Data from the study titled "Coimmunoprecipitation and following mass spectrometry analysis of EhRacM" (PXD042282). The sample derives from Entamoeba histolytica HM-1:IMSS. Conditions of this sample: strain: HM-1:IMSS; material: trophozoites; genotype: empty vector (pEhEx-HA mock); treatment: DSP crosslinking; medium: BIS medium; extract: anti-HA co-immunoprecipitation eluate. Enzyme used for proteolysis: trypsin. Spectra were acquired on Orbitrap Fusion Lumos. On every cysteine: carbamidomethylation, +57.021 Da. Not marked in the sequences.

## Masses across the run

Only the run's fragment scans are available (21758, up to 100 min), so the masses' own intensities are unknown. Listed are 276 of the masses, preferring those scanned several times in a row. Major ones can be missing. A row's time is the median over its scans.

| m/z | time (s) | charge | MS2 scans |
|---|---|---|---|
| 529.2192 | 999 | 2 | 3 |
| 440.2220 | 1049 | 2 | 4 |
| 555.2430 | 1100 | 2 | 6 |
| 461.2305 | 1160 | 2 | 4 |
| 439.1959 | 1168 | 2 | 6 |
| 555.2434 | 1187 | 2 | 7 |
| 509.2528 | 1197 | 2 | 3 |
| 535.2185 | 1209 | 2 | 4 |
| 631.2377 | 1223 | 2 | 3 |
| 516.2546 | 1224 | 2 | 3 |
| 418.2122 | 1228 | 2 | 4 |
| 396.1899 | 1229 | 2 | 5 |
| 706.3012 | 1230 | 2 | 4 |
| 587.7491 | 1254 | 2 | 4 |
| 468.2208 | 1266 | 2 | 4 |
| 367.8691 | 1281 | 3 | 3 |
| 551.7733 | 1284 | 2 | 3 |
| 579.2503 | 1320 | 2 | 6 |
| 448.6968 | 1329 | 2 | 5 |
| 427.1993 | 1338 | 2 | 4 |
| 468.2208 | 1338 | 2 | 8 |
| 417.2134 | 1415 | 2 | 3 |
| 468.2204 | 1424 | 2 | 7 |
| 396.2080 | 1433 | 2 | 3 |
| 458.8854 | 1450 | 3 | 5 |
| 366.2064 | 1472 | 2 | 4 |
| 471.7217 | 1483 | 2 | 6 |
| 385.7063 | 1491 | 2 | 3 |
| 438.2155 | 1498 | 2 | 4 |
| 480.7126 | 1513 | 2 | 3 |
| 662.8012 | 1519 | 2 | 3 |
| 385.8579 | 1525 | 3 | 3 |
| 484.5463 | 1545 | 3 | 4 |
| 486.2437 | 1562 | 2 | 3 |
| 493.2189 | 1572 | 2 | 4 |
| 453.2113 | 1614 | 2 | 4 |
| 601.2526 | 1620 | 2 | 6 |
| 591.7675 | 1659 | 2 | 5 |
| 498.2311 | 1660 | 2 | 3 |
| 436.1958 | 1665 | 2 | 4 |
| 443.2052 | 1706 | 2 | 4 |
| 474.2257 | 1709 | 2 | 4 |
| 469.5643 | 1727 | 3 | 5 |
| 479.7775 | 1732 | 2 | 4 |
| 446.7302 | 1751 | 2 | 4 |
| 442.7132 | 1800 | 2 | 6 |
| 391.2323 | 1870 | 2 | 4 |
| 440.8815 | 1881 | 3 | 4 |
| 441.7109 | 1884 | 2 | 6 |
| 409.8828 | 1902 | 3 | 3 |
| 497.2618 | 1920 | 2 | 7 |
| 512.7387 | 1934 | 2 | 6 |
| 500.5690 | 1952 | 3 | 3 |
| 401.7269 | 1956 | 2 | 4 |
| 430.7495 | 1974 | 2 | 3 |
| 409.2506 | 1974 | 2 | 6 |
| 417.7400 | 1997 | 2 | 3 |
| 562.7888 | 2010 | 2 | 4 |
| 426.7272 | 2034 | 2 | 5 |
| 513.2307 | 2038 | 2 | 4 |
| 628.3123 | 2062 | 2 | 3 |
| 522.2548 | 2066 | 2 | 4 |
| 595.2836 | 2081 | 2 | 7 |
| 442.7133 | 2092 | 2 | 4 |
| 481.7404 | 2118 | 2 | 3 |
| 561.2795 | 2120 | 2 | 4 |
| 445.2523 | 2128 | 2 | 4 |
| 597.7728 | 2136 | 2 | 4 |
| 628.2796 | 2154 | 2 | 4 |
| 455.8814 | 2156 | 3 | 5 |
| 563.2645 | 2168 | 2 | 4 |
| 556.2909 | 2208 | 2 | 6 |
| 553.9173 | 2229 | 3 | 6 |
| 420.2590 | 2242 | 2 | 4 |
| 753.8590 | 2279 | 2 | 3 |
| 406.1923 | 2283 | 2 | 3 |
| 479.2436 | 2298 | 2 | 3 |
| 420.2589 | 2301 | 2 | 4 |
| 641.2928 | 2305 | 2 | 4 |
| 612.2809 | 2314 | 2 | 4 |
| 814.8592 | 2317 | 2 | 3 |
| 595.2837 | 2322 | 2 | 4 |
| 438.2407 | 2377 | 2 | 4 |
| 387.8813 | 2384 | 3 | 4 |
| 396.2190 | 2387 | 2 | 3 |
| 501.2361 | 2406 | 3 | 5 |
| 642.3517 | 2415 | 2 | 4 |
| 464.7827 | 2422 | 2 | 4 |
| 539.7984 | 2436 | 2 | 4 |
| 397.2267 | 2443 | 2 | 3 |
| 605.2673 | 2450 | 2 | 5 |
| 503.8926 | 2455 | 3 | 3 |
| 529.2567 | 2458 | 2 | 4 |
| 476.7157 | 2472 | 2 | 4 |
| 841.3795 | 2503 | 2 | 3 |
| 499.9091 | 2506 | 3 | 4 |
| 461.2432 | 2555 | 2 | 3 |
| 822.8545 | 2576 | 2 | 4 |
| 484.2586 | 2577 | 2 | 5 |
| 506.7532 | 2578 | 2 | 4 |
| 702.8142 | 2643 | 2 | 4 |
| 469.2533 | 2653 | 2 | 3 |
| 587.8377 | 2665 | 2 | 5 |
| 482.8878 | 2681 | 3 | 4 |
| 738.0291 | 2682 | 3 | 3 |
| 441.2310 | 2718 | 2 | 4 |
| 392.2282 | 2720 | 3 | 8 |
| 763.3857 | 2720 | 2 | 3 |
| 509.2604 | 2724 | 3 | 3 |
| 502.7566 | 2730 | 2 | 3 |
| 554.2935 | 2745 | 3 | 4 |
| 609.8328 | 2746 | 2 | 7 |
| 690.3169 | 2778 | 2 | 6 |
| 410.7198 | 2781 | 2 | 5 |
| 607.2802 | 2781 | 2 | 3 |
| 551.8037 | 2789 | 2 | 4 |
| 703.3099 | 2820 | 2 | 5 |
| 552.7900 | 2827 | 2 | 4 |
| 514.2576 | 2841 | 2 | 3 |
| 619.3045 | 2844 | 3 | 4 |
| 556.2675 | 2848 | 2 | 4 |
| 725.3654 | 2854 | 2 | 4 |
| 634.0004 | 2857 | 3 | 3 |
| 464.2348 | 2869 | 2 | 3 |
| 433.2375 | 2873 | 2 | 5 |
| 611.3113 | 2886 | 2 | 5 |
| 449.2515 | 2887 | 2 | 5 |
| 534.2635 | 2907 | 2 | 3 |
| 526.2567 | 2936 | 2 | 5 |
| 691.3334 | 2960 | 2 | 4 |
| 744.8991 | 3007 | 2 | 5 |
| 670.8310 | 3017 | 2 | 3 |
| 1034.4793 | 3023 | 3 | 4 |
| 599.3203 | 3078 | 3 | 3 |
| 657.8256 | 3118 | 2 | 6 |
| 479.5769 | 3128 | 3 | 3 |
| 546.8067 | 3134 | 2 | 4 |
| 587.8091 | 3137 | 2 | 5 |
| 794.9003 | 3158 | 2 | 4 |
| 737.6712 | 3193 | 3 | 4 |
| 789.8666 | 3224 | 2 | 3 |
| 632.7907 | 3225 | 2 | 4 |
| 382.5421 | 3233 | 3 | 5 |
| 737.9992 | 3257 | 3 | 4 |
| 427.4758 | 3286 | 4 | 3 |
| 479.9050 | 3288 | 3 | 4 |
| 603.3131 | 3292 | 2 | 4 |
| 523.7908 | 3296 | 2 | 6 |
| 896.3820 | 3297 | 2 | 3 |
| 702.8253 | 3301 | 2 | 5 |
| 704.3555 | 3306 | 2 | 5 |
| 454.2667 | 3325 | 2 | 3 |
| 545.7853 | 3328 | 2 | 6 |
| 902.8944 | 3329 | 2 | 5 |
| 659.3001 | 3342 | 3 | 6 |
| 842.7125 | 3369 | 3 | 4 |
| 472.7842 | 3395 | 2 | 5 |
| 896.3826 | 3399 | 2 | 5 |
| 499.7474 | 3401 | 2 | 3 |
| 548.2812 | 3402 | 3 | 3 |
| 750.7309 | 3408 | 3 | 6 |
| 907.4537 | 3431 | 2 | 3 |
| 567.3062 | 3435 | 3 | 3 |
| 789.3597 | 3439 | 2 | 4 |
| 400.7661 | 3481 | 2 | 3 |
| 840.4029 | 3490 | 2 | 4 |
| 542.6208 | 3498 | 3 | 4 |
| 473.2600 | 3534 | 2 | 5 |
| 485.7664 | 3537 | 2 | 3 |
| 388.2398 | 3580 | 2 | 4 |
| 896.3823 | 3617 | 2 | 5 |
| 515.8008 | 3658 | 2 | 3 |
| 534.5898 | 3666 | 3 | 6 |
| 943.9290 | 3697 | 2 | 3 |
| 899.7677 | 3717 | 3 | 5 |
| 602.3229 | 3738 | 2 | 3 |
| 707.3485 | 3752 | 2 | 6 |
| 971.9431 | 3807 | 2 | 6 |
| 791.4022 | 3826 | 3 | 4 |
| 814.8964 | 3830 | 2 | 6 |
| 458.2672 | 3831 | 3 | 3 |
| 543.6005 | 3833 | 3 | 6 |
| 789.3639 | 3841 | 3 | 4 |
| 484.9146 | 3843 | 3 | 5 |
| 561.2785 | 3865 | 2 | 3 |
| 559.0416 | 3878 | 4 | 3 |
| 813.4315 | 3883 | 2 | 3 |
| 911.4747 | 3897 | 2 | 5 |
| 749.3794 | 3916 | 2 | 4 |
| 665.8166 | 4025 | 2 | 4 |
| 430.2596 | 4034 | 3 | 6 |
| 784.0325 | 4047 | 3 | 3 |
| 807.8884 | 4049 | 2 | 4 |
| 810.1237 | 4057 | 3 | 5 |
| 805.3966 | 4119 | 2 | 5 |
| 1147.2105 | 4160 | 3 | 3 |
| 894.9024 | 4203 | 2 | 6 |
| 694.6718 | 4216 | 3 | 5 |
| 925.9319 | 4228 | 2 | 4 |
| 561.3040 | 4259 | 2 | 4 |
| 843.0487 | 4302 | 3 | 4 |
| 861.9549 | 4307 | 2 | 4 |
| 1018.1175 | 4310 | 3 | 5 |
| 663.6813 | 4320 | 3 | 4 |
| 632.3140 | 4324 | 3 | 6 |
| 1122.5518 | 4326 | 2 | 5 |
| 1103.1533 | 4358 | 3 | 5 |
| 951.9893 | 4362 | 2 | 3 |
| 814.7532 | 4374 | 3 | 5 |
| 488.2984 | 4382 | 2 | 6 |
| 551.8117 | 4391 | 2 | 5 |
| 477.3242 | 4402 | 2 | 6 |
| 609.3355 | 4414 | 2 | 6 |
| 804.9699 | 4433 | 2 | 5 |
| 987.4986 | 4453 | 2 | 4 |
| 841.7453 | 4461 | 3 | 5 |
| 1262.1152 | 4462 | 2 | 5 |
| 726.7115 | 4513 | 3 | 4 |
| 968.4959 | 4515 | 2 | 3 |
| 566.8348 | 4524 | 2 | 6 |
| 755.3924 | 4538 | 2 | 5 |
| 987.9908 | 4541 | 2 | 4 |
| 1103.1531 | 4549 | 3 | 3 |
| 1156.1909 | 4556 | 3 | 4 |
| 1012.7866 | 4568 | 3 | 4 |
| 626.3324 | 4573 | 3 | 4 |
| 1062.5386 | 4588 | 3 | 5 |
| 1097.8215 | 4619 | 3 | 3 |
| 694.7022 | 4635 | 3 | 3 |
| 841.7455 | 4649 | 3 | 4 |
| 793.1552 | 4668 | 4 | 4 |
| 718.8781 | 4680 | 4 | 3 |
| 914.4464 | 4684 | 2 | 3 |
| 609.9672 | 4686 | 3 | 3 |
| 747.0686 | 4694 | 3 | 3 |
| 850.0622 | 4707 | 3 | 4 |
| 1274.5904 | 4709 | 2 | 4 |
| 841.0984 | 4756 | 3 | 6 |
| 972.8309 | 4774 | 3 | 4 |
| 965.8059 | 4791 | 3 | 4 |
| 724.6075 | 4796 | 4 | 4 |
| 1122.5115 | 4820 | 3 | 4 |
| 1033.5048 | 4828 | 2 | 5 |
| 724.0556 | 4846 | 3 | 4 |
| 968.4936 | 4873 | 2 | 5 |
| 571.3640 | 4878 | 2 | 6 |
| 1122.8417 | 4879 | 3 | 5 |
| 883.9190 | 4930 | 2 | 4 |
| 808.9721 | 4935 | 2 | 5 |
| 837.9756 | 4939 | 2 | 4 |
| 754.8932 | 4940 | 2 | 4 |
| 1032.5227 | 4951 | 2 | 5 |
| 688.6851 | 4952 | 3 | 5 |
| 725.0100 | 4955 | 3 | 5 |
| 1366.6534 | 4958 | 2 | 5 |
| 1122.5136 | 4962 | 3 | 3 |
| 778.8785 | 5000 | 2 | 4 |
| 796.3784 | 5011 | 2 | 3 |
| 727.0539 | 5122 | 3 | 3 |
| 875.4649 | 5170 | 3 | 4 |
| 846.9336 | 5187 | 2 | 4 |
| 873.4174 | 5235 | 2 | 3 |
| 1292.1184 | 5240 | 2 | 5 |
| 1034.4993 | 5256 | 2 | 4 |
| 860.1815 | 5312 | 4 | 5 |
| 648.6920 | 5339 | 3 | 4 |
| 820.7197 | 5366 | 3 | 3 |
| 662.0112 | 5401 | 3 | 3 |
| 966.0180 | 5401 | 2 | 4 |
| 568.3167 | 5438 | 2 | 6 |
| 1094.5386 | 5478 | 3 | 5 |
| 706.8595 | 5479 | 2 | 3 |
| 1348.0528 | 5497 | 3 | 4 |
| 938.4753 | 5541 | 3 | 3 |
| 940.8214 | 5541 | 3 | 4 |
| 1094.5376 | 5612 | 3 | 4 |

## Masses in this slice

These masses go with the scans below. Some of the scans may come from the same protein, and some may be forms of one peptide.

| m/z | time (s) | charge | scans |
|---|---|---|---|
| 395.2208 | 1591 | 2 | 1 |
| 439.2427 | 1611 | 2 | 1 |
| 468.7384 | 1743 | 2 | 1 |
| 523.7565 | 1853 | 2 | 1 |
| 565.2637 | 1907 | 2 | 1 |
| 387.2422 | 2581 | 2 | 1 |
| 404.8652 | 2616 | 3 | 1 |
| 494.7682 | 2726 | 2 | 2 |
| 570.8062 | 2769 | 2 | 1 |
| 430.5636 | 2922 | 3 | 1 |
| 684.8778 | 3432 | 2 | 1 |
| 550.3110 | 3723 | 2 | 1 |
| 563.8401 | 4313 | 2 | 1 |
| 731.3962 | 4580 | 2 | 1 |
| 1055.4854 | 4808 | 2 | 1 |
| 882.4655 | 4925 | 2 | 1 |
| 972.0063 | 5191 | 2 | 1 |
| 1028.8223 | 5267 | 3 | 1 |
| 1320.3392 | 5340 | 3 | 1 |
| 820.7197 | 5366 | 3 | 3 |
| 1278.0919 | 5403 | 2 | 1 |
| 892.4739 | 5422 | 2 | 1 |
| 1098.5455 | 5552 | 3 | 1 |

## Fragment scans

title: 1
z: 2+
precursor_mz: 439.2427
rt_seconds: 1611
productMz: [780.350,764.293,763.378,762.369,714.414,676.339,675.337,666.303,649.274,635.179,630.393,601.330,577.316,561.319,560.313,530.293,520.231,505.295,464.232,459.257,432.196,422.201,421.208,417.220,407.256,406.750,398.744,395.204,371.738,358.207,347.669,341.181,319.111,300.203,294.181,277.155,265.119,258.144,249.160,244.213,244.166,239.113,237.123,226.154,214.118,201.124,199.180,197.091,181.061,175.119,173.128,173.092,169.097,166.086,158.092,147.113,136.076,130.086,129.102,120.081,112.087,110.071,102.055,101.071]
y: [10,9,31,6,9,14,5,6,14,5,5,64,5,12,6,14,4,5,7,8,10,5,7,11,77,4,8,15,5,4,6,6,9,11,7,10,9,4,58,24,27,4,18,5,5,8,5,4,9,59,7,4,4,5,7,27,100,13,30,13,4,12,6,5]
Sequence: YLAATNPK
Confidence: 99%
Protein: phosphatidylinositol 3-kinase (EHI_096560, C4LWG8)
Fragment ions:
  129.102 y1-H2O
  130.086 y1-NH3
  136.076 immonium Y
  147.113 y1
  226.154 y2-H2O
  244.166 y2
  249.160 a2
  277.155 b2
  341.181 y3-NH3
  358.207 y3
  459.257 y4
  530.293 y5
  601.330 y6
  714.414 y7

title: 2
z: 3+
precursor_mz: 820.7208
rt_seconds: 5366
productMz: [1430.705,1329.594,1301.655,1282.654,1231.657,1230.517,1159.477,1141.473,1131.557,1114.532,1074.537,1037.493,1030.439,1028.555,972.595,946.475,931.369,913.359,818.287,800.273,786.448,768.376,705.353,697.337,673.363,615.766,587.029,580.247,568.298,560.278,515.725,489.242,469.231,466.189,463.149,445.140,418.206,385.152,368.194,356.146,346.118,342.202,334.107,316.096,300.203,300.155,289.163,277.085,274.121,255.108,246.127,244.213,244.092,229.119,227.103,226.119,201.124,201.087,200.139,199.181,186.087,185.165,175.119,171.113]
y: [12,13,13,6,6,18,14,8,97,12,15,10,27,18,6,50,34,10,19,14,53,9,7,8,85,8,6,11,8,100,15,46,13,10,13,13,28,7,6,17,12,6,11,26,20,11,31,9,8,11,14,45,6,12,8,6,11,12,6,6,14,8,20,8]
Sequence: EGM[Oxidation]EPEELVEAVGQCLLAAENR
Confidence: 99%
Protein: Proteasome subunit beta (EHI_049330, C4LUD5)
Fragment ions:
  171.113 int AV
  175.119 y1
  186.087 int GQ
  201.087 int EA
  201.124 int VE-CO
  227.103 int EP
  229.119 int VE
  244.092 int EN
  246.127 int CL-CO
  274.121 int CL
  277.085 int M[Oxidation]E
  289.163 y2
  300.155 int VEA
  316.096 b3-H2O
  334.107 b3
  342.202 int ELV
  346.118 int GQC
  356.146 int EPE
  418.206 y3
  445.140 b4-H2O
  463.149 b4
  469.231 int PEEL
  489.242 y4
  560.278 y5
  568.298 int PEELV
  673.363 y6
  697.337 int PEELVE
  786.448 y7
  800.273 b7-H2O
  818.287 b7
  913.359 b8-H2O
  931.369 b8
  946.475 y8
  1030.439 b9
  1074.537 y9
  1114.532 y10-NH3
  1131.557 y10
  1141.473 b10-H2O
  1159.477 b10
  1230.517 b11
  1301.655 y12
  1329.594 b12
  1430.705 y13

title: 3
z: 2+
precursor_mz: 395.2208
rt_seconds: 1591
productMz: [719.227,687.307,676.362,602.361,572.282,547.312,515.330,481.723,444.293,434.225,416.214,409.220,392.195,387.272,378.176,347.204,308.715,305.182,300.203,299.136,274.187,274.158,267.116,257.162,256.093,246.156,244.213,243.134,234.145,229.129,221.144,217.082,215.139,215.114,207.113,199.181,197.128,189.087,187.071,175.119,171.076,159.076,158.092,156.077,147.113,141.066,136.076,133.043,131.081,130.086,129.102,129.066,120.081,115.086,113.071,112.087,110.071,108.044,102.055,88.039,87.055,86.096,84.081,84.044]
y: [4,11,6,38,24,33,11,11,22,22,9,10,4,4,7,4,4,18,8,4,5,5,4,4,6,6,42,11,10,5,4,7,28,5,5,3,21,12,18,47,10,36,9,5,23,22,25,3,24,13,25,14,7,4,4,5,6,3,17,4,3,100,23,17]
Sequence: EIIEASK
Confidence: 98%
Protein: Uncharacterized protein (EHI_120860, C4M7Q2)
Fragment ions:
  84.044 immonium E-H2O
  84.081 immonium K-NH3
  86.096 immonium L/I
  102.055 a1
  129.102 y1-H2O
  130.086 y1-NH3
  147.113 y1
  215.139 a2
  234.145 y2
  243.134 b2
  274.158 y5^2
  305.182 y3
  416.214 y4-H2O
  434.225 y4
  547.312 y5

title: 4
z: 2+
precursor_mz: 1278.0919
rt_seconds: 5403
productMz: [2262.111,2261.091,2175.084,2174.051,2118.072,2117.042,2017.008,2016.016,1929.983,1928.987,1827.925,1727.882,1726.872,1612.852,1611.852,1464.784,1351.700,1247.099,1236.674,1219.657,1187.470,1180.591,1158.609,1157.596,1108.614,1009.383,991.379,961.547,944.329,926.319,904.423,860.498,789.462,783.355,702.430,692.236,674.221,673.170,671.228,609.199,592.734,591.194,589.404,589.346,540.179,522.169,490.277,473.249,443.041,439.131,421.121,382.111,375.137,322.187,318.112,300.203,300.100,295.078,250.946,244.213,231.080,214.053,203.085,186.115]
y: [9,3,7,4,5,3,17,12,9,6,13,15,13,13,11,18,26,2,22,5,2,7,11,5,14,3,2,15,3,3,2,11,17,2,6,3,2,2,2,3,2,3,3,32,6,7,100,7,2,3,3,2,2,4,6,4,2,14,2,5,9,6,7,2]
Sequence: M[Oxidation]M[Oxidation]SGTSTTDFLDQFTASIVPAFR
Confidence: 99%
Protein: phosphatidylinositol 3-kinase (EHI_096560, C4LWG8)
Fragment ions:
  231.080 b2-CH4SO
  295.078 b2
  318.112 b3-CH4SO
  322.187 y2
  382.111 b3
  421.121 b4-H2O
  439.131 b4
  473.249 y4-NH3
  490.277 y4
  522.169 b5-H2O
  540.179 b5
  589.346 y5
  609.199 b6-H2O
  702.430 y6
  789.462 y7
  860.498 y8
  926.319 b9-H2O
  944.329 b9
  961.547 y9
  1108.614 y10
  1236.674 y11
  1351.700 y12
  1464.784 y13
  1611.852 y14
  1612.852 y14 M+1
  1726.872 y15
  1727.882 y15 M+1
  1827.925 y16
  1928.987 y17
  1929.983 y17 M+1
  2016.016 y18
  2017.008 y18 M+1
  2117.042 y19
  2261.091 y21

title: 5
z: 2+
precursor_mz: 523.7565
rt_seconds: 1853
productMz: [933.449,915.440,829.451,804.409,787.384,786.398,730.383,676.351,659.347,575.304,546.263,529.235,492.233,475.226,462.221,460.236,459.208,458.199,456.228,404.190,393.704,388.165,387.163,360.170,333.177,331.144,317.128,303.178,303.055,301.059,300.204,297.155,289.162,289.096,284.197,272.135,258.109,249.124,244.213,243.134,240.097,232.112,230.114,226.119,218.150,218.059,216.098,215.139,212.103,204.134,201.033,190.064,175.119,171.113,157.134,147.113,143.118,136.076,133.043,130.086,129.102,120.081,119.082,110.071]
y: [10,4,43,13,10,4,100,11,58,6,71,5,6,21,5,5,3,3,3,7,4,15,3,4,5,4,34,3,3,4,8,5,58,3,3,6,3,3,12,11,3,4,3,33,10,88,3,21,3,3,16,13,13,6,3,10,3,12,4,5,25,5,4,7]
Sequence: GCVAIAADNR
Confidence: 99%
Protein: Proteasome subunit beta (EHI_049330, C4LUD5)
Fragment ions:
  133.043 immonium C(cam)
  143.118 int VA-CO
  171.113 int VA
  175.119 y1
  190.064 a2
  218.059 b2
  258.109 int AAD
  272.135 y2-NH3
  284.197 int VAI
  289.162 y2
  317.128 b3
  331.144 int CVA
  360.170 a4
  387.163 y3-NH3
  388.165 b4
  404.190 y3
  458.199 y4-NH3
  475.226 y4
  529.235 y5-NH3
  546.263 y5
  659.347 y6
  730.383 y7
  829.451 y8

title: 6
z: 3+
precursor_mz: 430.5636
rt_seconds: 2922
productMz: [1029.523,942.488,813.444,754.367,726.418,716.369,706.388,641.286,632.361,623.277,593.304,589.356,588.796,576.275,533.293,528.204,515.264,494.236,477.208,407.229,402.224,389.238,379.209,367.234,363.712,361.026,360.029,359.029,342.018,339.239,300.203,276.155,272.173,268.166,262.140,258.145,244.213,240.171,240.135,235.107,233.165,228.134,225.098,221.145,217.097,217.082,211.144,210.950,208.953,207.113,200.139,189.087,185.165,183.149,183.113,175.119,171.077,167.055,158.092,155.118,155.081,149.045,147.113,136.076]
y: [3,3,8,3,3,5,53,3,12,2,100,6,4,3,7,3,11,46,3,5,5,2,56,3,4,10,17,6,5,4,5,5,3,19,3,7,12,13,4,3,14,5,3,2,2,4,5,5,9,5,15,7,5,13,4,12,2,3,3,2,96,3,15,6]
Sequence: LFSESHSLLEK
Confidence: 90%
Protein: Uncharacterized protein (EHI_120860, C4M7Q2)
Fragment ions:
  147.113 y1
  233.165 a2
  258.145 y2-H2O
  276.155 y2
  363.712 y6^2
  389.238 y3
  407.229 y7^2
  515.264 y9^2
  588.796 y10^2
  589.356 y5
  726.418 y6
  813.444 y7
  942.488 y8
  1029.523 y9
Probable co-eluting peptide: GPIVDGFR, 2+, precursor 430.74. Ions: b2 155.081, y1 175.119, b3 268.166, b4 367.234, y3 379.209, y4 494.236, y5 593.304, y6 706.388

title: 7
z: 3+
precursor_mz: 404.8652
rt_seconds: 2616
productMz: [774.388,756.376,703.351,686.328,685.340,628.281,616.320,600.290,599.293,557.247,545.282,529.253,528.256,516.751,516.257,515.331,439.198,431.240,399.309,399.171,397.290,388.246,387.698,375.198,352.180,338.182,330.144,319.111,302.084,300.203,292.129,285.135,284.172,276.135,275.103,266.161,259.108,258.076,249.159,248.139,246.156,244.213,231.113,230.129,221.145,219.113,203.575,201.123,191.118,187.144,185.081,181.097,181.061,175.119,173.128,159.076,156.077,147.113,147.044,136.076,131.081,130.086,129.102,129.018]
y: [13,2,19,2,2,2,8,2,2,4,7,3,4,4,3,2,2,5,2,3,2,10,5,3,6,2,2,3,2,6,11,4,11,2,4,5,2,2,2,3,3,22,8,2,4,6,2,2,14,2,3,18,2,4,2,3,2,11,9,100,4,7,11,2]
Sequence: YQFASANFHK
Confidence: 99%
Protein: Proteasome subunit beta (EHI_049330, C4LUD5)
Fragment ions:
  129.102 y1-H2O
  130.086 y1-NH3
  131.081 int AS-CO
  136.076 immonium Y
  147.113 y1
  159.076 int AS
  191.118 int FA-CO
  219.113 int FA
  248.139 int QF-CO
  266.161 y2-H2O
  275.103 b2-NH3
  276.135 int QF
  284.172 y2
  285.135 int FH
  292.129 b2
  352.180 y6^2
  387.698 y7^2
  431.240 y3
  439.198 b3
  516.257 y9-H2O^2
  516.751 y9-NH3^2
  528.256 y4-NH3
  545.282 y4
  599.293 y5-NH3
  616.320 y5
  685.340 y6-H2O
  686.328 y6-NH3
  703.351 y6
  756.376 y7-H2O
  774.388 y7

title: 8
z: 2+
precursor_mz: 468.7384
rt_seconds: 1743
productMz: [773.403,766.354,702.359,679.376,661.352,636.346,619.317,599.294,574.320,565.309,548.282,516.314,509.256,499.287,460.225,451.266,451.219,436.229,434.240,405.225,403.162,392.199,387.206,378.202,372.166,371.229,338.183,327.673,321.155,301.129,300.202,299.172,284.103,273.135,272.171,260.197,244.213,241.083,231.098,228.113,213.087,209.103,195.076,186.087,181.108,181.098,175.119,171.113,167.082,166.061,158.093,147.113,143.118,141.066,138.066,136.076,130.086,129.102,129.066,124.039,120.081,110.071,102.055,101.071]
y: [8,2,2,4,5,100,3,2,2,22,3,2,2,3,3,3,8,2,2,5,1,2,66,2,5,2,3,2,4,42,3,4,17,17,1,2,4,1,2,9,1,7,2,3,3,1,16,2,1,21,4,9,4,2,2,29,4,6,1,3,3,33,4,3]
Sequence: YHANLYR
Confidence: 99%
Protein: Proteasome subunit beta (EHI_049330, C4LUD5)
Fragment ions:
  110.071 immonium H
  136.076 immonium Y
  158.093 y1-NH3
  175.119 y1
  181.108 int HA-CO
  186.087 int AN
  209.103 int HA
  273.135 a2
  299.172 int ANL
  301.129 b2
  321.155 y2-NH3
  338.183 y2
  372.166 b3
  387.206 y6^2
  434.240 y3-NH3
  436.229 int HANL
  451.266 y3
  460.225 precursor-NH3^2
  548.282 y4-NH3
  565.309 y4
  599.294 b5
  619.317 y5-NH3
  636.346 y5
  773.403 y6

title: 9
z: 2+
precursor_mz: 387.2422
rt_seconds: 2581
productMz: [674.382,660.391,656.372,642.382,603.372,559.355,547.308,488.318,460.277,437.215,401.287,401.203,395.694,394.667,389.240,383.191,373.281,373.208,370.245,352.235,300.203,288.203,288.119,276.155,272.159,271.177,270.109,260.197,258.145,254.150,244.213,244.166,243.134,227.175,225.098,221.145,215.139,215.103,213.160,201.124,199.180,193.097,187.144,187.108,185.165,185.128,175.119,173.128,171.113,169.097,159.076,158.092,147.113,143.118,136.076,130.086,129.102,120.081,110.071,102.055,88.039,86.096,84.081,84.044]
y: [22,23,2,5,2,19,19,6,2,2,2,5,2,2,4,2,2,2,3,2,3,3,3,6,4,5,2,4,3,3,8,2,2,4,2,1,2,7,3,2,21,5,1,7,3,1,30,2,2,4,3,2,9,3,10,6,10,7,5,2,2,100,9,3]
Sequence: IGTEILK
Confidence: 99%
Protein: Uncharacterized protein (EHI_120860, C4M7Q2)
Fragment ions:
  84.044 immonium E-H2O
  84.081 immonium K-NH3
  86.096 immonium L/I
  102.055 immonium E
  129.102 y1-H2O
  130.086 y1-NH3
  143.118 a2
  147.113 y1
  171.113 b2
  244.166 a3
  254.150 b3-H2O
  260.197 y2
  270.109 int GTE-H2O
  272.159 b3
  288.119 int GTE
  373.208 a4
  373.281 y3
  383.191 b4-H2O
  401.203 b4
  603.372 y5
  642.382 y6-H2O
  660.391 y6
Probable co-eluting peptide: VDASILR, 2+, precursor 387.23. Ions: y1 175.119, b2 215.103, y2 288.203, y3 401.287, y4 488.318, y5 559.355, y6 674.382

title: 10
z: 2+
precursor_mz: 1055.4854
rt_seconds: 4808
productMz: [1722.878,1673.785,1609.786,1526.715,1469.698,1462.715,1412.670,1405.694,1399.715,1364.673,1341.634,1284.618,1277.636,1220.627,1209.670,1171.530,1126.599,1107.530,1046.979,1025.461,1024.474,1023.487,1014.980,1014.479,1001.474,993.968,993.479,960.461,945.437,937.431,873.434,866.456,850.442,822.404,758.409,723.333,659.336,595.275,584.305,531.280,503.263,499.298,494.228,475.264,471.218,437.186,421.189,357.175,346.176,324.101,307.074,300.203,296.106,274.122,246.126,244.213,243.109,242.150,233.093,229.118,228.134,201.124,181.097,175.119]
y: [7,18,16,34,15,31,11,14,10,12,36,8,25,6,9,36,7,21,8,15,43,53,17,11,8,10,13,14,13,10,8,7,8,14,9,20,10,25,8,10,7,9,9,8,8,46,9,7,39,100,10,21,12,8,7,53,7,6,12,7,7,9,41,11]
Sequence: YCLFGGAGLFSDVQTM[Oxidation]AEK
Confidence: 99%
Protein: Proteasome subunit beta (EHI_049330, C4LUD5)
Fragment ions:
  228.134 int VQ
  242.150 int AGL
  243.109 int GGAG
  246.126 int CL-CO
  274.122 int CL
  296.106 a2
  324.101 b2
  421.189 int CLF
  437.186 b3
  494.228 y4
  531.280 y5-CH4SO
  595.275 y5
  659.336 y6-CH4SO
  723.333 y6
  758.409 y7-CH4SO
  822.404 y7
  873.434 y8-CH4SO
  937.431 y8
  960.461 y9-CH4SO
  1023.487 precursor-CH4SO^2
  1046.979 precursor-NH3^2
  1107.530 y10-CH4SO
  1171.530 y10
  1277.636 y12-CH4SO
  1284.618 y11
  1341.634 y12
  1405.694 y14-CH4SO
  1412.670 y13
  1462.715 y15-CH4SO
  1469.698 y14
  1526.715 y15
  1609.786 y16-CH4SO
  1673.785 y16
  1722.878 y17-CH4SO

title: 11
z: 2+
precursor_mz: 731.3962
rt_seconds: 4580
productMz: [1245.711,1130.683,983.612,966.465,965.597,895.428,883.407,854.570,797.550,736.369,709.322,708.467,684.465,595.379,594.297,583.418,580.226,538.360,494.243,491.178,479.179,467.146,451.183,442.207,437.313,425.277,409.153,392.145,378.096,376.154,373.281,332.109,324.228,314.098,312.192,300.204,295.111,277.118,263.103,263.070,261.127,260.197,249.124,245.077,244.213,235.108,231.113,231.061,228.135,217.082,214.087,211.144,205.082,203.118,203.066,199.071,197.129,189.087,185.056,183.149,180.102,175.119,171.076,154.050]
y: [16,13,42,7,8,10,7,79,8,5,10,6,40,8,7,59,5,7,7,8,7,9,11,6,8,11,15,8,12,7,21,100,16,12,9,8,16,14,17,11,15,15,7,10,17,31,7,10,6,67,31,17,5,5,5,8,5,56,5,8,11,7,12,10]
Sequence: SEDFEGITPILLK
Confidence: 99%
Protein: Uncharacterized protein (EHI_120860, C4M7Q2)
Fragment ions:
  183.149 int PI-CO
  189.087 a2
  199.071 b2-H2O
  211.144 int PI
  217.082 b2
  235.108 int DF-CO
  245.077 int ED
  249.124 int FE-CO
  260.197 y2
  263.103 int DF
  277.118 int FE
  312.192 int ITP
  314.098 b3-H2O
  324.228 int PIL
  332.109 b3
  373.281 y3
  392.145 int EDF
  425.277 int ITPI
  437.313 int PILL
  451.183 a4
  479.179 b4
  583.418 y5
  684.465 y6
  797.550 y7
  854.570 y8
  965.597 y9-H2O
  983.612 y9
  1130.683 y10
  1245.711 y11

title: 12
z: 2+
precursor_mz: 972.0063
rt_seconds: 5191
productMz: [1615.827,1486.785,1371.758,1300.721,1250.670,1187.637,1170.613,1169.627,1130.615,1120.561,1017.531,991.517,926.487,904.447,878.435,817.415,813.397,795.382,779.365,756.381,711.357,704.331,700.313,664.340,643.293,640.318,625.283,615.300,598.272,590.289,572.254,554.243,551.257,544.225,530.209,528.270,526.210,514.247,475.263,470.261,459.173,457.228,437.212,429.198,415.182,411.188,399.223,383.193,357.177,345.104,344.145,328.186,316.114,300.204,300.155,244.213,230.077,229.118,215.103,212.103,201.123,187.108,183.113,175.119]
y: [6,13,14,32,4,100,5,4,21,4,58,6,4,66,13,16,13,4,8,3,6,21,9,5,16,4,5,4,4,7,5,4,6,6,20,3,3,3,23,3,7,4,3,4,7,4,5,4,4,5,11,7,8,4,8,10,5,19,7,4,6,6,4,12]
Sequence: IDVEDALGLLSINDSNVR
Confidence: 99%
Protein: phosphatidylinositol 3-kinase (EHI_096560, C4LWG8)
Fragment ions:
  175.119 y1
  187.108 int DV-CO
  201.123 a2
  215.103 int DV
  229.118 b2
  230.077 int ND
  300.155 int DAL
  316.114 int EDA
  328.186 b3
  344.145 int DVE
  357.177 int DALG
  415.182 int VEDA
  429.198 int EDAL
  457.228 b4
  459.173 int DVED
  475.263 y4
  554.243 b5-H2O
  572.254 b5
  590.289 y5
  615.300 a6
  625.283 b6-H2O
  643.293 b6
  704.331 y6
  756.381 b7
  795.382 b8-H2O
  813.397 b8
  817.415 y7
  904.447 y8
  926.487 b9
  1017.531 y9
  1130.615 y10
  1169.627 y11-H2O
  1170.613 y11-NH3
  1187.637 y11
  1300.721 y12
  1371.758 y13
  1486.785 y14
  1615.827 y15

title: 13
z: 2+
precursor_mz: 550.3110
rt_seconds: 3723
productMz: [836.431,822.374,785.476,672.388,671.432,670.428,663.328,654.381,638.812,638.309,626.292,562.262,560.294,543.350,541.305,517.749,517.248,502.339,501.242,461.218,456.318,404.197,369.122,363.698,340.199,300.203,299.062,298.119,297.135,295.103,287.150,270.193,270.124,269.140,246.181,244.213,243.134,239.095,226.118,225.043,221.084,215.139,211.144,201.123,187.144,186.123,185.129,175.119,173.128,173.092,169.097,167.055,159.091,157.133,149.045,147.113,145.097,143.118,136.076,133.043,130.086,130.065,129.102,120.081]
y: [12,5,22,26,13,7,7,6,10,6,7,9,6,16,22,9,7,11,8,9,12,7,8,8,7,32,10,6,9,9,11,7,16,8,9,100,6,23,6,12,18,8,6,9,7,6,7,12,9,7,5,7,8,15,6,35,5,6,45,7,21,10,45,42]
Sequence: QWIESPLVK
Confidence: 99%
Protein: phosphatidylinositol 3-kinase (EHI_096560, C4LWG8)
Fragment ions:
  129.102 y1-H2O
  130.086 y1-NH3
  147.113 y1
  159.091 immonium W
  246.181 y2
  287.150 a2
  297.135 b2-H2O
  298.119 b2-NH3
  456.318 y4
  541.305 precursor-H2O^2
  543.350 y5
  626.292 b5-H2O
  654.381 y6-H2O
  672.388 y6
  785.476 y7
  836.431 b7-H2O

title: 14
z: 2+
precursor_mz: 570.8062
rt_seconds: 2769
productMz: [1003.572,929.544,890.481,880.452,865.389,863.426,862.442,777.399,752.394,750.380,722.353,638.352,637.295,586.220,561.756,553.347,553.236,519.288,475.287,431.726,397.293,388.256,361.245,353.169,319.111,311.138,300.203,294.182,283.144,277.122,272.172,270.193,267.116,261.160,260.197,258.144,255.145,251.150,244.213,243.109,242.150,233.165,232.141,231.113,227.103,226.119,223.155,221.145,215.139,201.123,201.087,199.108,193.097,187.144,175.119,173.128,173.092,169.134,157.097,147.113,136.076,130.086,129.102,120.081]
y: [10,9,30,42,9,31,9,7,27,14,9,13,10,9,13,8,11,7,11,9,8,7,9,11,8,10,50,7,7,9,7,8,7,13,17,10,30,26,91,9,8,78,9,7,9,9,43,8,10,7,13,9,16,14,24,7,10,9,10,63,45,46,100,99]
Sequence: FIQNYNTLK
Confidence: 99%
Protein: Helicase, putative (EHI_053080, C4M3C6)
Fragment ions:
  120.081 immonium F
  129.102 y1-H2O
  130.086 y1-NH3
  136.076 immonium Y
  147.113 y1
  233.165 a2
  260.197 y2
  261.160 b2
  361.245 y3
  431.726 y7-H2O^2
  475.287 y4
  638.352 y5
  752.394 y6
  862.442 y7-H2O
  863.426 y7-NH3
  880.452 y7

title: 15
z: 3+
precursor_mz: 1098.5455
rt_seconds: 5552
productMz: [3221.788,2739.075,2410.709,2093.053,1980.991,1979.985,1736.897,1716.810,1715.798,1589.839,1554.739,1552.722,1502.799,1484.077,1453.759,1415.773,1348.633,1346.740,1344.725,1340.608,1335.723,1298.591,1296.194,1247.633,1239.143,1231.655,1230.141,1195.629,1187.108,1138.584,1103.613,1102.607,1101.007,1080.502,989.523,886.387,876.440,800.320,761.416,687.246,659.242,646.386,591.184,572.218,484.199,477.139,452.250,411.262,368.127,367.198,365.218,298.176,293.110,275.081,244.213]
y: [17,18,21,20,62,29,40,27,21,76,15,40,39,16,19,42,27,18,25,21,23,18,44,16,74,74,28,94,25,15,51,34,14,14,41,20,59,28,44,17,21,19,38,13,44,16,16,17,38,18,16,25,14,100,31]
Sequence: NCNSDLLSPSLINEFSSAIELLDDTEIKR
Confidence: 99%
Protein: Uncharacterized protein (EHI_120860, C4M7Q2)
Fragment ions:
  275.081 b2
  298.176 int LSP
  411.262 int LLSP
  477.139 int CNSD
  591.184 b5
  646.386 y5
  687.246 b6-NH3
  761.416 y6
  800.320 b7-NH3
  876.440 y7
  989.523 y8
  1102.607 y9
  1138.584 y20-NH3^2
  1187.108 y21-NH3^2
  1195.629 y21^2
  1230.141 y22-H2O^2
  1231.655 y10
  1239.143 y22^2
  1344.725 y11
  1415.773 y12
  1502.799 y13
  1589.839 y14
  1736.897 y15
  1979.985 y17
  1980.991 y17 M+1
  2093.053 y18

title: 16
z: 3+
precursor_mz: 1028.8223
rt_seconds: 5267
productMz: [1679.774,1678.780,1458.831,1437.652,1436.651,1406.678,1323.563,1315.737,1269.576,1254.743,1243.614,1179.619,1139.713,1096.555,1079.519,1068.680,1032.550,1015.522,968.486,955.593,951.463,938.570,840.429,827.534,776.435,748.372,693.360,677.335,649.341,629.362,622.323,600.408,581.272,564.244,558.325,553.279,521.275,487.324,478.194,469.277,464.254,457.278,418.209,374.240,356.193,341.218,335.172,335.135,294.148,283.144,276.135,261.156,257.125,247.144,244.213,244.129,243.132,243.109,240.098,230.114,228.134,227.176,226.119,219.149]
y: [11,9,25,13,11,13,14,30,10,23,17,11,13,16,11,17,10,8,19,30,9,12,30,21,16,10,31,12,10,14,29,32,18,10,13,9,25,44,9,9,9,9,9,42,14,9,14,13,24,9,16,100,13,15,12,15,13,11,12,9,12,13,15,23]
Sequence: AGAYDSADDTKVELLEYFQQFATGGIM[Oxidation]K
Confidence: 90%
Protein: Uncharacterized protein (EHI_120860, C4M7Q2)
Fragment ions:
  228.134 int GGI
  230.114 int ATG
  294.148 y2
  457.278 y5-CH4SO
  464.254 y4
  478.194 b5
  521.275 y5
  558.325 y6-CH4SO
  622.323 y6
  629.362 y7-CH4SO
  693.360 y7
  776.435 y8-CH4SO
  840.429 y8
  951.463 y9-NH3
  968.486 y9
  1032.550 y10-CH4SO
  1079.519 y10-NH3
  1096.555 y10
  1179.619 y11-CH4SO
  1243.614 y11
  1323.563 b13
  1406.678 y12
  1436.651 b14
  1437.652 b14 M+1
  1678.780 b16
  1679.774 b16 M+1
Probable co-eluting peptide: FVGNYIASSSNETQQGFDAIQNILLINK, 3+, precursor 1028.86. Ions: b2 247.144, y2 261.156, y3 374.240, b4 418.209, y4 487.324, b5 581.272, y5 600.408, y7 827.534, y8 955.593, y9 1068.680, y10 1139.713, y11 1254.743, b12 1269.576, y13 1458.831

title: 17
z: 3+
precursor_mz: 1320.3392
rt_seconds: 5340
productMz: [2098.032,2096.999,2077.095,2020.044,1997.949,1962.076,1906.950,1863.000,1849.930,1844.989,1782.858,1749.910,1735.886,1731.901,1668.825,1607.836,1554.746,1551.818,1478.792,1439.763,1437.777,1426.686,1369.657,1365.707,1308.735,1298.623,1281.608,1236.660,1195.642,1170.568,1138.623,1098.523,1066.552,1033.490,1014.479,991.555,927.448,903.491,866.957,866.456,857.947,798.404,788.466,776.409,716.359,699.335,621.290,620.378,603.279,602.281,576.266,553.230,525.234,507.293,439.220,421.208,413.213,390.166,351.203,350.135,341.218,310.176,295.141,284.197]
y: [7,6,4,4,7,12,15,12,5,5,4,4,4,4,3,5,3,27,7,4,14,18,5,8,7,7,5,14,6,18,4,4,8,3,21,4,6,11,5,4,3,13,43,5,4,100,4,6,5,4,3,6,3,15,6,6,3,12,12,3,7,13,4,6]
Sequence: LNLIDIAHTFGLENPTIVNTDLQGAQGVSEVPYEYK
Confidence: 99%
Protein: Helicase, putative (EHI_053080, C4M3C6)
Fragment ions:
  310.176 y2
  341.218 b3
  390.166 int PYE
  421.208 y3-H2O
  439.220 y3
  553.230 int PYEY
  602.281 y4
  699.335 y5
  776.409 b14^2
  798.404 y6
  866.456 b16-H2O^2
  866.957 b16-NH3^2
  927.448 y7
  991.555 b9
  1014.479 y8
  1138.623 b10
  1170.568 y10
  1195.642 b11
  1281.608 y11-NH3
  1298.623 y11
  1308.735 b12
  1369.657 y12
  1426.686 y13
  1437.777 b13
  1551.818 b14
  1554.746 y14
  1731.901 b16-H2O
  1749.910 b16
  1782.858 y16
  1844.989 b17-H2O
  1863.000 b17
  1906.950 b35^2
  1962.076 b18
  1997.949 y18
  2096.999 y19

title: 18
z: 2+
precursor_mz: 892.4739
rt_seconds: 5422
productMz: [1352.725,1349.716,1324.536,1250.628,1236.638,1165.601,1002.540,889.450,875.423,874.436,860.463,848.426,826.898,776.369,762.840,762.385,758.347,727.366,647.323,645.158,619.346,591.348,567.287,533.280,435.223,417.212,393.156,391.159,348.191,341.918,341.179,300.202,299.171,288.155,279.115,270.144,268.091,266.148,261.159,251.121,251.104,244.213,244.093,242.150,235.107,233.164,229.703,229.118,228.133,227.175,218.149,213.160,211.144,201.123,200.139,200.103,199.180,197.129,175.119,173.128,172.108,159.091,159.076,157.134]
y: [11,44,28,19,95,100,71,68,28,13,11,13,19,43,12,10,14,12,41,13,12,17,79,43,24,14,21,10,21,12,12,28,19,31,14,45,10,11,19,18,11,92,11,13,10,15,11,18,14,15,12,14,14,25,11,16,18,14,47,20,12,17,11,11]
Sequence: SSLFLAYLIENPFNR
Confidence: 98%
Protein: Uncharacterized protein (EHI_120860, C4M7Q2)
Fragment ions:
  173.128 int SL-CO
  175.119 y1
  199.180 int LI-CO
  201.123 int SL
  227.175 int LI
  233.164 int LF-CO
  235.107 int AY
  244.093 int EN
  261.159 int LF
  270.144 b3-H2O
  288.155 b3
  348.191 int SLF
  417.212 b4-H2O
  435.223 b4
  533.280 y4
  591.348 a6
  619.346 b6
  647.323 y5
  758.347 y6-H2O
  776.369 y6
  889.450 y7
  1002.540 y8
  1165.601 y9
  1236.638 y10
  1349.716 y11

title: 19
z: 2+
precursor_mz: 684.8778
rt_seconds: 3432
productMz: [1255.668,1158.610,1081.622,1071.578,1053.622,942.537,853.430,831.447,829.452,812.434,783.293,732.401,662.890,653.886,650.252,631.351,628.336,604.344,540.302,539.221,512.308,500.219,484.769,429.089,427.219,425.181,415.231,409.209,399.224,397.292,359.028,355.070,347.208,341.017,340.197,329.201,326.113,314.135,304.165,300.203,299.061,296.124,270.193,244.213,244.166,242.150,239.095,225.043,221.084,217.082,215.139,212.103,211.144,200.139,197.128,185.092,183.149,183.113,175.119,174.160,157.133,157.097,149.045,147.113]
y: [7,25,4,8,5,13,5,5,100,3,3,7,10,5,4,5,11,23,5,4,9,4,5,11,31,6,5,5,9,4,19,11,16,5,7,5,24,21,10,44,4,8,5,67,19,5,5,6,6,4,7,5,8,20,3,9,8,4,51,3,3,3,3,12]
Sequence: IPSELPTGLTQGR
Confidence: 99%
Protein: phosphatidylinositol 3-kinase (EHI_096560, C4LWG8)
Fragment ions:
  175.119 y1
  183.149 a2
  211.144 b2
  296.124 int PSE-H2O
  314.135 int PSE
  399.224 a4
  409.209 b4-H2O
  415.231 y8^2
  427.219 b4
  512.308 a5
  540.302 b5
  628.336 y12^2
  631.351 y6
  732.401 y7
  812.434 y8-NH3
  829.452 y8
  942.537 y9
  1071.578 y10
  1158.610 y11
  1255.668 y12

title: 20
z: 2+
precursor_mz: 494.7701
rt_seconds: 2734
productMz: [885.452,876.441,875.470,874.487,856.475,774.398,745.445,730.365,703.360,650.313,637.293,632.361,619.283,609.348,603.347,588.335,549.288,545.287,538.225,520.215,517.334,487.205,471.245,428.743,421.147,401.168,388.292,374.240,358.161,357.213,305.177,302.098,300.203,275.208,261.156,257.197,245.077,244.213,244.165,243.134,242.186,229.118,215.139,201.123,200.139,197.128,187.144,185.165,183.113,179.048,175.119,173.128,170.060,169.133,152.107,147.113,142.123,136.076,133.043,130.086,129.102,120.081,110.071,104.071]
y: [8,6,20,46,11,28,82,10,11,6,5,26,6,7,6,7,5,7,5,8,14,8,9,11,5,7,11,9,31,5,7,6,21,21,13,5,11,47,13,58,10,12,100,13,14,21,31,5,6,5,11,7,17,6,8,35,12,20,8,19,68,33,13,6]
Sequence: NEIDELKK
Confidence: 99%
Protein: Interaptin, putative (EHI_148910, C4LT58)
Fragment ions:
  129.102 y1-H2O
  130.086 y1-NH3
  147.113 y1
  257.197 y2-H2O
  275.208 y2
  358.161 int EID
  388.292 y3
  428.743 y7-H2O^2
  471.245 int IDEL
  487.205 int EIDE
  517.334 y4
  632.361 y5
  745.445 y6
  856.475 y7-H2O
  874.487 y7

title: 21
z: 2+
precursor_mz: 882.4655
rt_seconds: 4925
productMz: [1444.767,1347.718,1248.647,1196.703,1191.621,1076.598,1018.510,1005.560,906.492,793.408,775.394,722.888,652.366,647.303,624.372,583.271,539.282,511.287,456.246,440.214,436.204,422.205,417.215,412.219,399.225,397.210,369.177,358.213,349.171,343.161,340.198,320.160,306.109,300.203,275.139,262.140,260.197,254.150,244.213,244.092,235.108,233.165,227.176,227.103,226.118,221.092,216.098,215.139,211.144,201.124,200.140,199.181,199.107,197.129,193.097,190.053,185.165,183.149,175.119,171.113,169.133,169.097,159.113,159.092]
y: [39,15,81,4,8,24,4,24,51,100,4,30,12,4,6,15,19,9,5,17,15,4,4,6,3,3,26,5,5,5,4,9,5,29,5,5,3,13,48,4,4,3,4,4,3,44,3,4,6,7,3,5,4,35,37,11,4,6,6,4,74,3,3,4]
Sequence: GYVPVGDAVLPLFSSDK
Confidence: 99%
Protein: phosphatidylinositol 3-kinase (EHI_096560, C4LWG8)
Fragment ions:
  169.133 int VP-CO
  171.113 int AV
  183.149 int LP-CO
  193.097 a2
  197.129 int VP
  211.144 int LP
  221.092 b2
  235.108 int FS
  244.092 int GDA
  254.150 int PVG
  262.140 y2
  320.160 b3
  343.161 int VGDA
  349.171 y3
  358.213 int PLF
  369.177 int PVGD
  399.225 int DAVL
  417.215 b4
  436.204 y4
  440.214 int PVGDA
  539.282 int PVGDAV
  583.271 y5
  647.303 int PLFSSD
  722.888 y14^2
  775.394 y7-H2O
  793.408 y7
  906.492 y8
  1005.560 y9
  1076.598 y10
  1191.621 y11
  1248.647 y12
  1347.718 y13
  1444.767 y14

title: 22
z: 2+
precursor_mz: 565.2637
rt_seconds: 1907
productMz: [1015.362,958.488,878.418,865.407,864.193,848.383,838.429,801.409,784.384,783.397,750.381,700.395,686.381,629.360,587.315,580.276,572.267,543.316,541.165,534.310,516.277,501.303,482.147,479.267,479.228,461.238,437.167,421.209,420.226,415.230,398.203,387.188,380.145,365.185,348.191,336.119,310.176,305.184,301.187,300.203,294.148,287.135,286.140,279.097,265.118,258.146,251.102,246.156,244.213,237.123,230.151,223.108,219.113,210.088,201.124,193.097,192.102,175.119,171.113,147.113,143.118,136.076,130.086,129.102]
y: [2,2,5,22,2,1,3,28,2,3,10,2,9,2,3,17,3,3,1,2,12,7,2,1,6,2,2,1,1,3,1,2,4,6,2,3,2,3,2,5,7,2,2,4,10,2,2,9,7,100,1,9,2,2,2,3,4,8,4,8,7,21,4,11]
Sequence: TYDGITNAM[Oxidation]K
Confidence: 99%
Protein: Uncharacterized protein (EHI_120860, C4M7Q2)
Fragment ions:
  129.102 y1-H2O
  130.086 y1-NH3
  136.076 immonium Y
  143.118 int GI-CO
  147.113 y1
  171.113 int GI
  230.151 y2-CH4SO
  237.123 a2
  251.102 int YD-CO
  265.118 b2
  279.097 int YD
  286.140 int DGI
  287.135 int TNA
  294.148 y2
  301.187 y3-CH4SO
  336.119 int YDG
  365.185 y3
  380.145 b3
  387.188 int DGIT
  415.230 y4-CH4SO
  437.167 b4
  479.228 y4
  516.277 y5-CH4SO
  580.276 y5
  629.360 y6-CH4SO
  686.381 y7-CH4SO
  750.381 y7
  801.409 y8-CH4SO
  848.383 y8-NH3
  865.407 y8

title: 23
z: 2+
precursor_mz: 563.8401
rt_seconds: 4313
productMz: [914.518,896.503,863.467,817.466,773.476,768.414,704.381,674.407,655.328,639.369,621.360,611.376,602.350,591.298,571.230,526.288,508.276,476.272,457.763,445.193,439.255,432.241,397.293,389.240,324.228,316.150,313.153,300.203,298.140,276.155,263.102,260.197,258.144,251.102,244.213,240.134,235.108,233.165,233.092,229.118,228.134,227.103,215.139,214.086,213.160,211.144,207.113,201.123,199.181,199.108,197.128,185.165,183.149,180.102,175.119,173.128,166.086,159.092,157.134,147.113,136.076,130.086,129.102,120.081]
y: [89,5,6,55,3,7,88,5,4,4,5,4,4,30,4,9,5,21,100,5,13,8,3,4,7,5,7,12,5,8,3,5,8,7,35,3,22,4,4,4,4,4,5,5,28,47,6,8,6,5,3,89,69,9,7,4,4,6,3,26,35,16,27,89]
Sequence: VLPLIDSLEK
Confidence: 99%
Protein: Uncharacterized protein (EHI_120860, C4M7Q2)
Fragment ions:
  129.102 y1-H2O
  130.086 y1-NH3
  147.113 y1
  173.128 int SL-CO
  183.149 int LP-CO
  185.165 a2
  201.123 int SL
  211.144 int LP
  213.160 b2
  229.118 int ID
  258.144 y2-H2O
  276.155 y2
  298.140 int IDS-H2O
  316.150 int IDS
  324.228 int LPL
  389.240 y3
  439.255 int PLID
  445.193 int DSLE
  457.763 y8^2
  476.272 y4
  526.288 int PLIDS
  591.298 y5
  639.369 int PLIDSL
  704.381 y6
  817.466 y7
  896.503 y8-H2O
  914.518 y8

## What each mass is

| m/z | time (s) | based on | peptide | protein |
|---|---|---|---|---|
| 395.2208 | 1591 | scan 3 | EIIEASK | Uncharacterized protein (C4M7Q2) |
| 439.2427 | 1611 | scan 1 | YLAATNPK | phosphatidylinositol 3-kinase (C4LWG8) |
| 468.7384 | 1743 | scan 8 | YHANLYR | Proteasome subunit beta (C4LUD5) |
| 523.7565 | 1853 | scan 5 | GCVAIAADNR | Proteasome subunit beta (C4LUD5) |
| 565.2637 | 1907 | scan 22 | TYDGITNAM[Oxidation]K | Uncharacterized protein (C4M7Q2) |
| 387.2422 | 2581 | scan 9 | IGTEILK | Uncharacterized protein (C4M7Q2) |
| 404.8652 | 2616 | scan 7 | YQFASANFHK | Proteasome subunit beta (C4LUD5) |
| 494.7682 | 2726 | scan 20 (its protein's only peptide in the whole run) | NEIDELKK | Interaptin, putative (C4LT58) (rests on one peptide) |
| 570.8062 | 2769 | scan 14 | FIQNYNTLK | Helicase, putative (C4M3C6) |
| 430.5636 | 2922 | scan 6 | LFSESHSLLEK | Uncharacterized protein (C4M7Q2) |
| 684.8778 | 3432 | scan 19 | IPSELPTGLTQGR | phosphatidylinositol 3-kinase (C4LWG8) |
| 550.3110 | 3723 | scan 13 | QWIESPLVK | phosphatidylinositol 3-kinase (C4LWG8) |
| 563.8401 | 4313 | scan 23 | VLPLIDSLEK | Uncharacterized protein (C4M7Q2) |
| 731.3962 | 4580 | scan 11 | SEDFEGITPILLK | Uncharacterized protein (C4M7Q2) |
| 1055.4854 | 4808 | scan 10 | YCLFGGAGLFSDVQTM[Oxidation]AEK | Proteasome subunit beta (C4LUD5) |
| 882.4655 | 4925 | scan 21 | GYVPVGDAVLPLFSSDK | phosphatidylinositol 3-kinase (C4LWG8) |
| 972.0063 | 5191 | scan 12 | IDVEDALGLLSINDSNVR | phosphatidylinositol 3-kinase (C4LWG8) |
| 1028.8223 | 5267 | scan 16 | AGAYDSADDTKVELLEYFQQFATGGIM[Oxidation]K | Uncharacterized protein (C4M7Q2) |
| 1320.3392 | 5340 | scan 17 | LNLIDIAHTFGLENPTIVNTDLQGAQGVSEVPYEYK | Helicase, putative (C4M3C6) |
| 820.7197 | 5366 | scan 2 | EGM[Oxidation]EPEELVEAVGQCLLAAENR | Proteasome subunit beta (C4LUD5) |
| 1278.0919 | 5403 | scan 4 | M[Oxidation]M[Oxidation]SGTSTTDFLDQFTASIVPAFR | phosphatidylinositol 3-kinase (C4LWG8) |
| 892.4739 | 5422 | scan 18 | SSLFLAYLIENPFNR | Uncharacterized protein (C4M7Q2) |
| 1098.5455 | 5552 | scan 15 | NCNSDLLSPSLINEFSSAIELLDDTEIKR | Uncharacterized protein (C4M7Q2) |

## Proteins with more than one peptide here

- Scans 1, 4, 12, 13, 19 and 21: 6 peptides of phosphatidylinositol 3-kinase (EHI_096560, C4LWG8). These scans cover residues 111-127, 191-213, 245-257, 335-342, 373-390 and 517-525 of its 849 residues.
- Scans 2, 5, 7, 8 and 10: 5 peptides of Proteasome subunit beta (EHI_049330, C4LUD5). These scans cover residues 20-29, 34-43, 50-68, 71-77 and 156-177 of its 205 residues.
- Scans 3, 6, 9, 11, 15, 16, 18, 22 and 23: 9 peptides of Uncharacterized protein (EHI_120860, C4M7Q2). These scans cover residues 41-47, 131-141, 263-275, 283-292, 296-323, 492-506, 614-649 and 682-691 of its 880 residues.
- Scans 14 and 17: 2 peptides of Helicase, putative (EHI_053080, C4M3C6). These scans cover residues 427-435 and 445-480 of its 522 residues.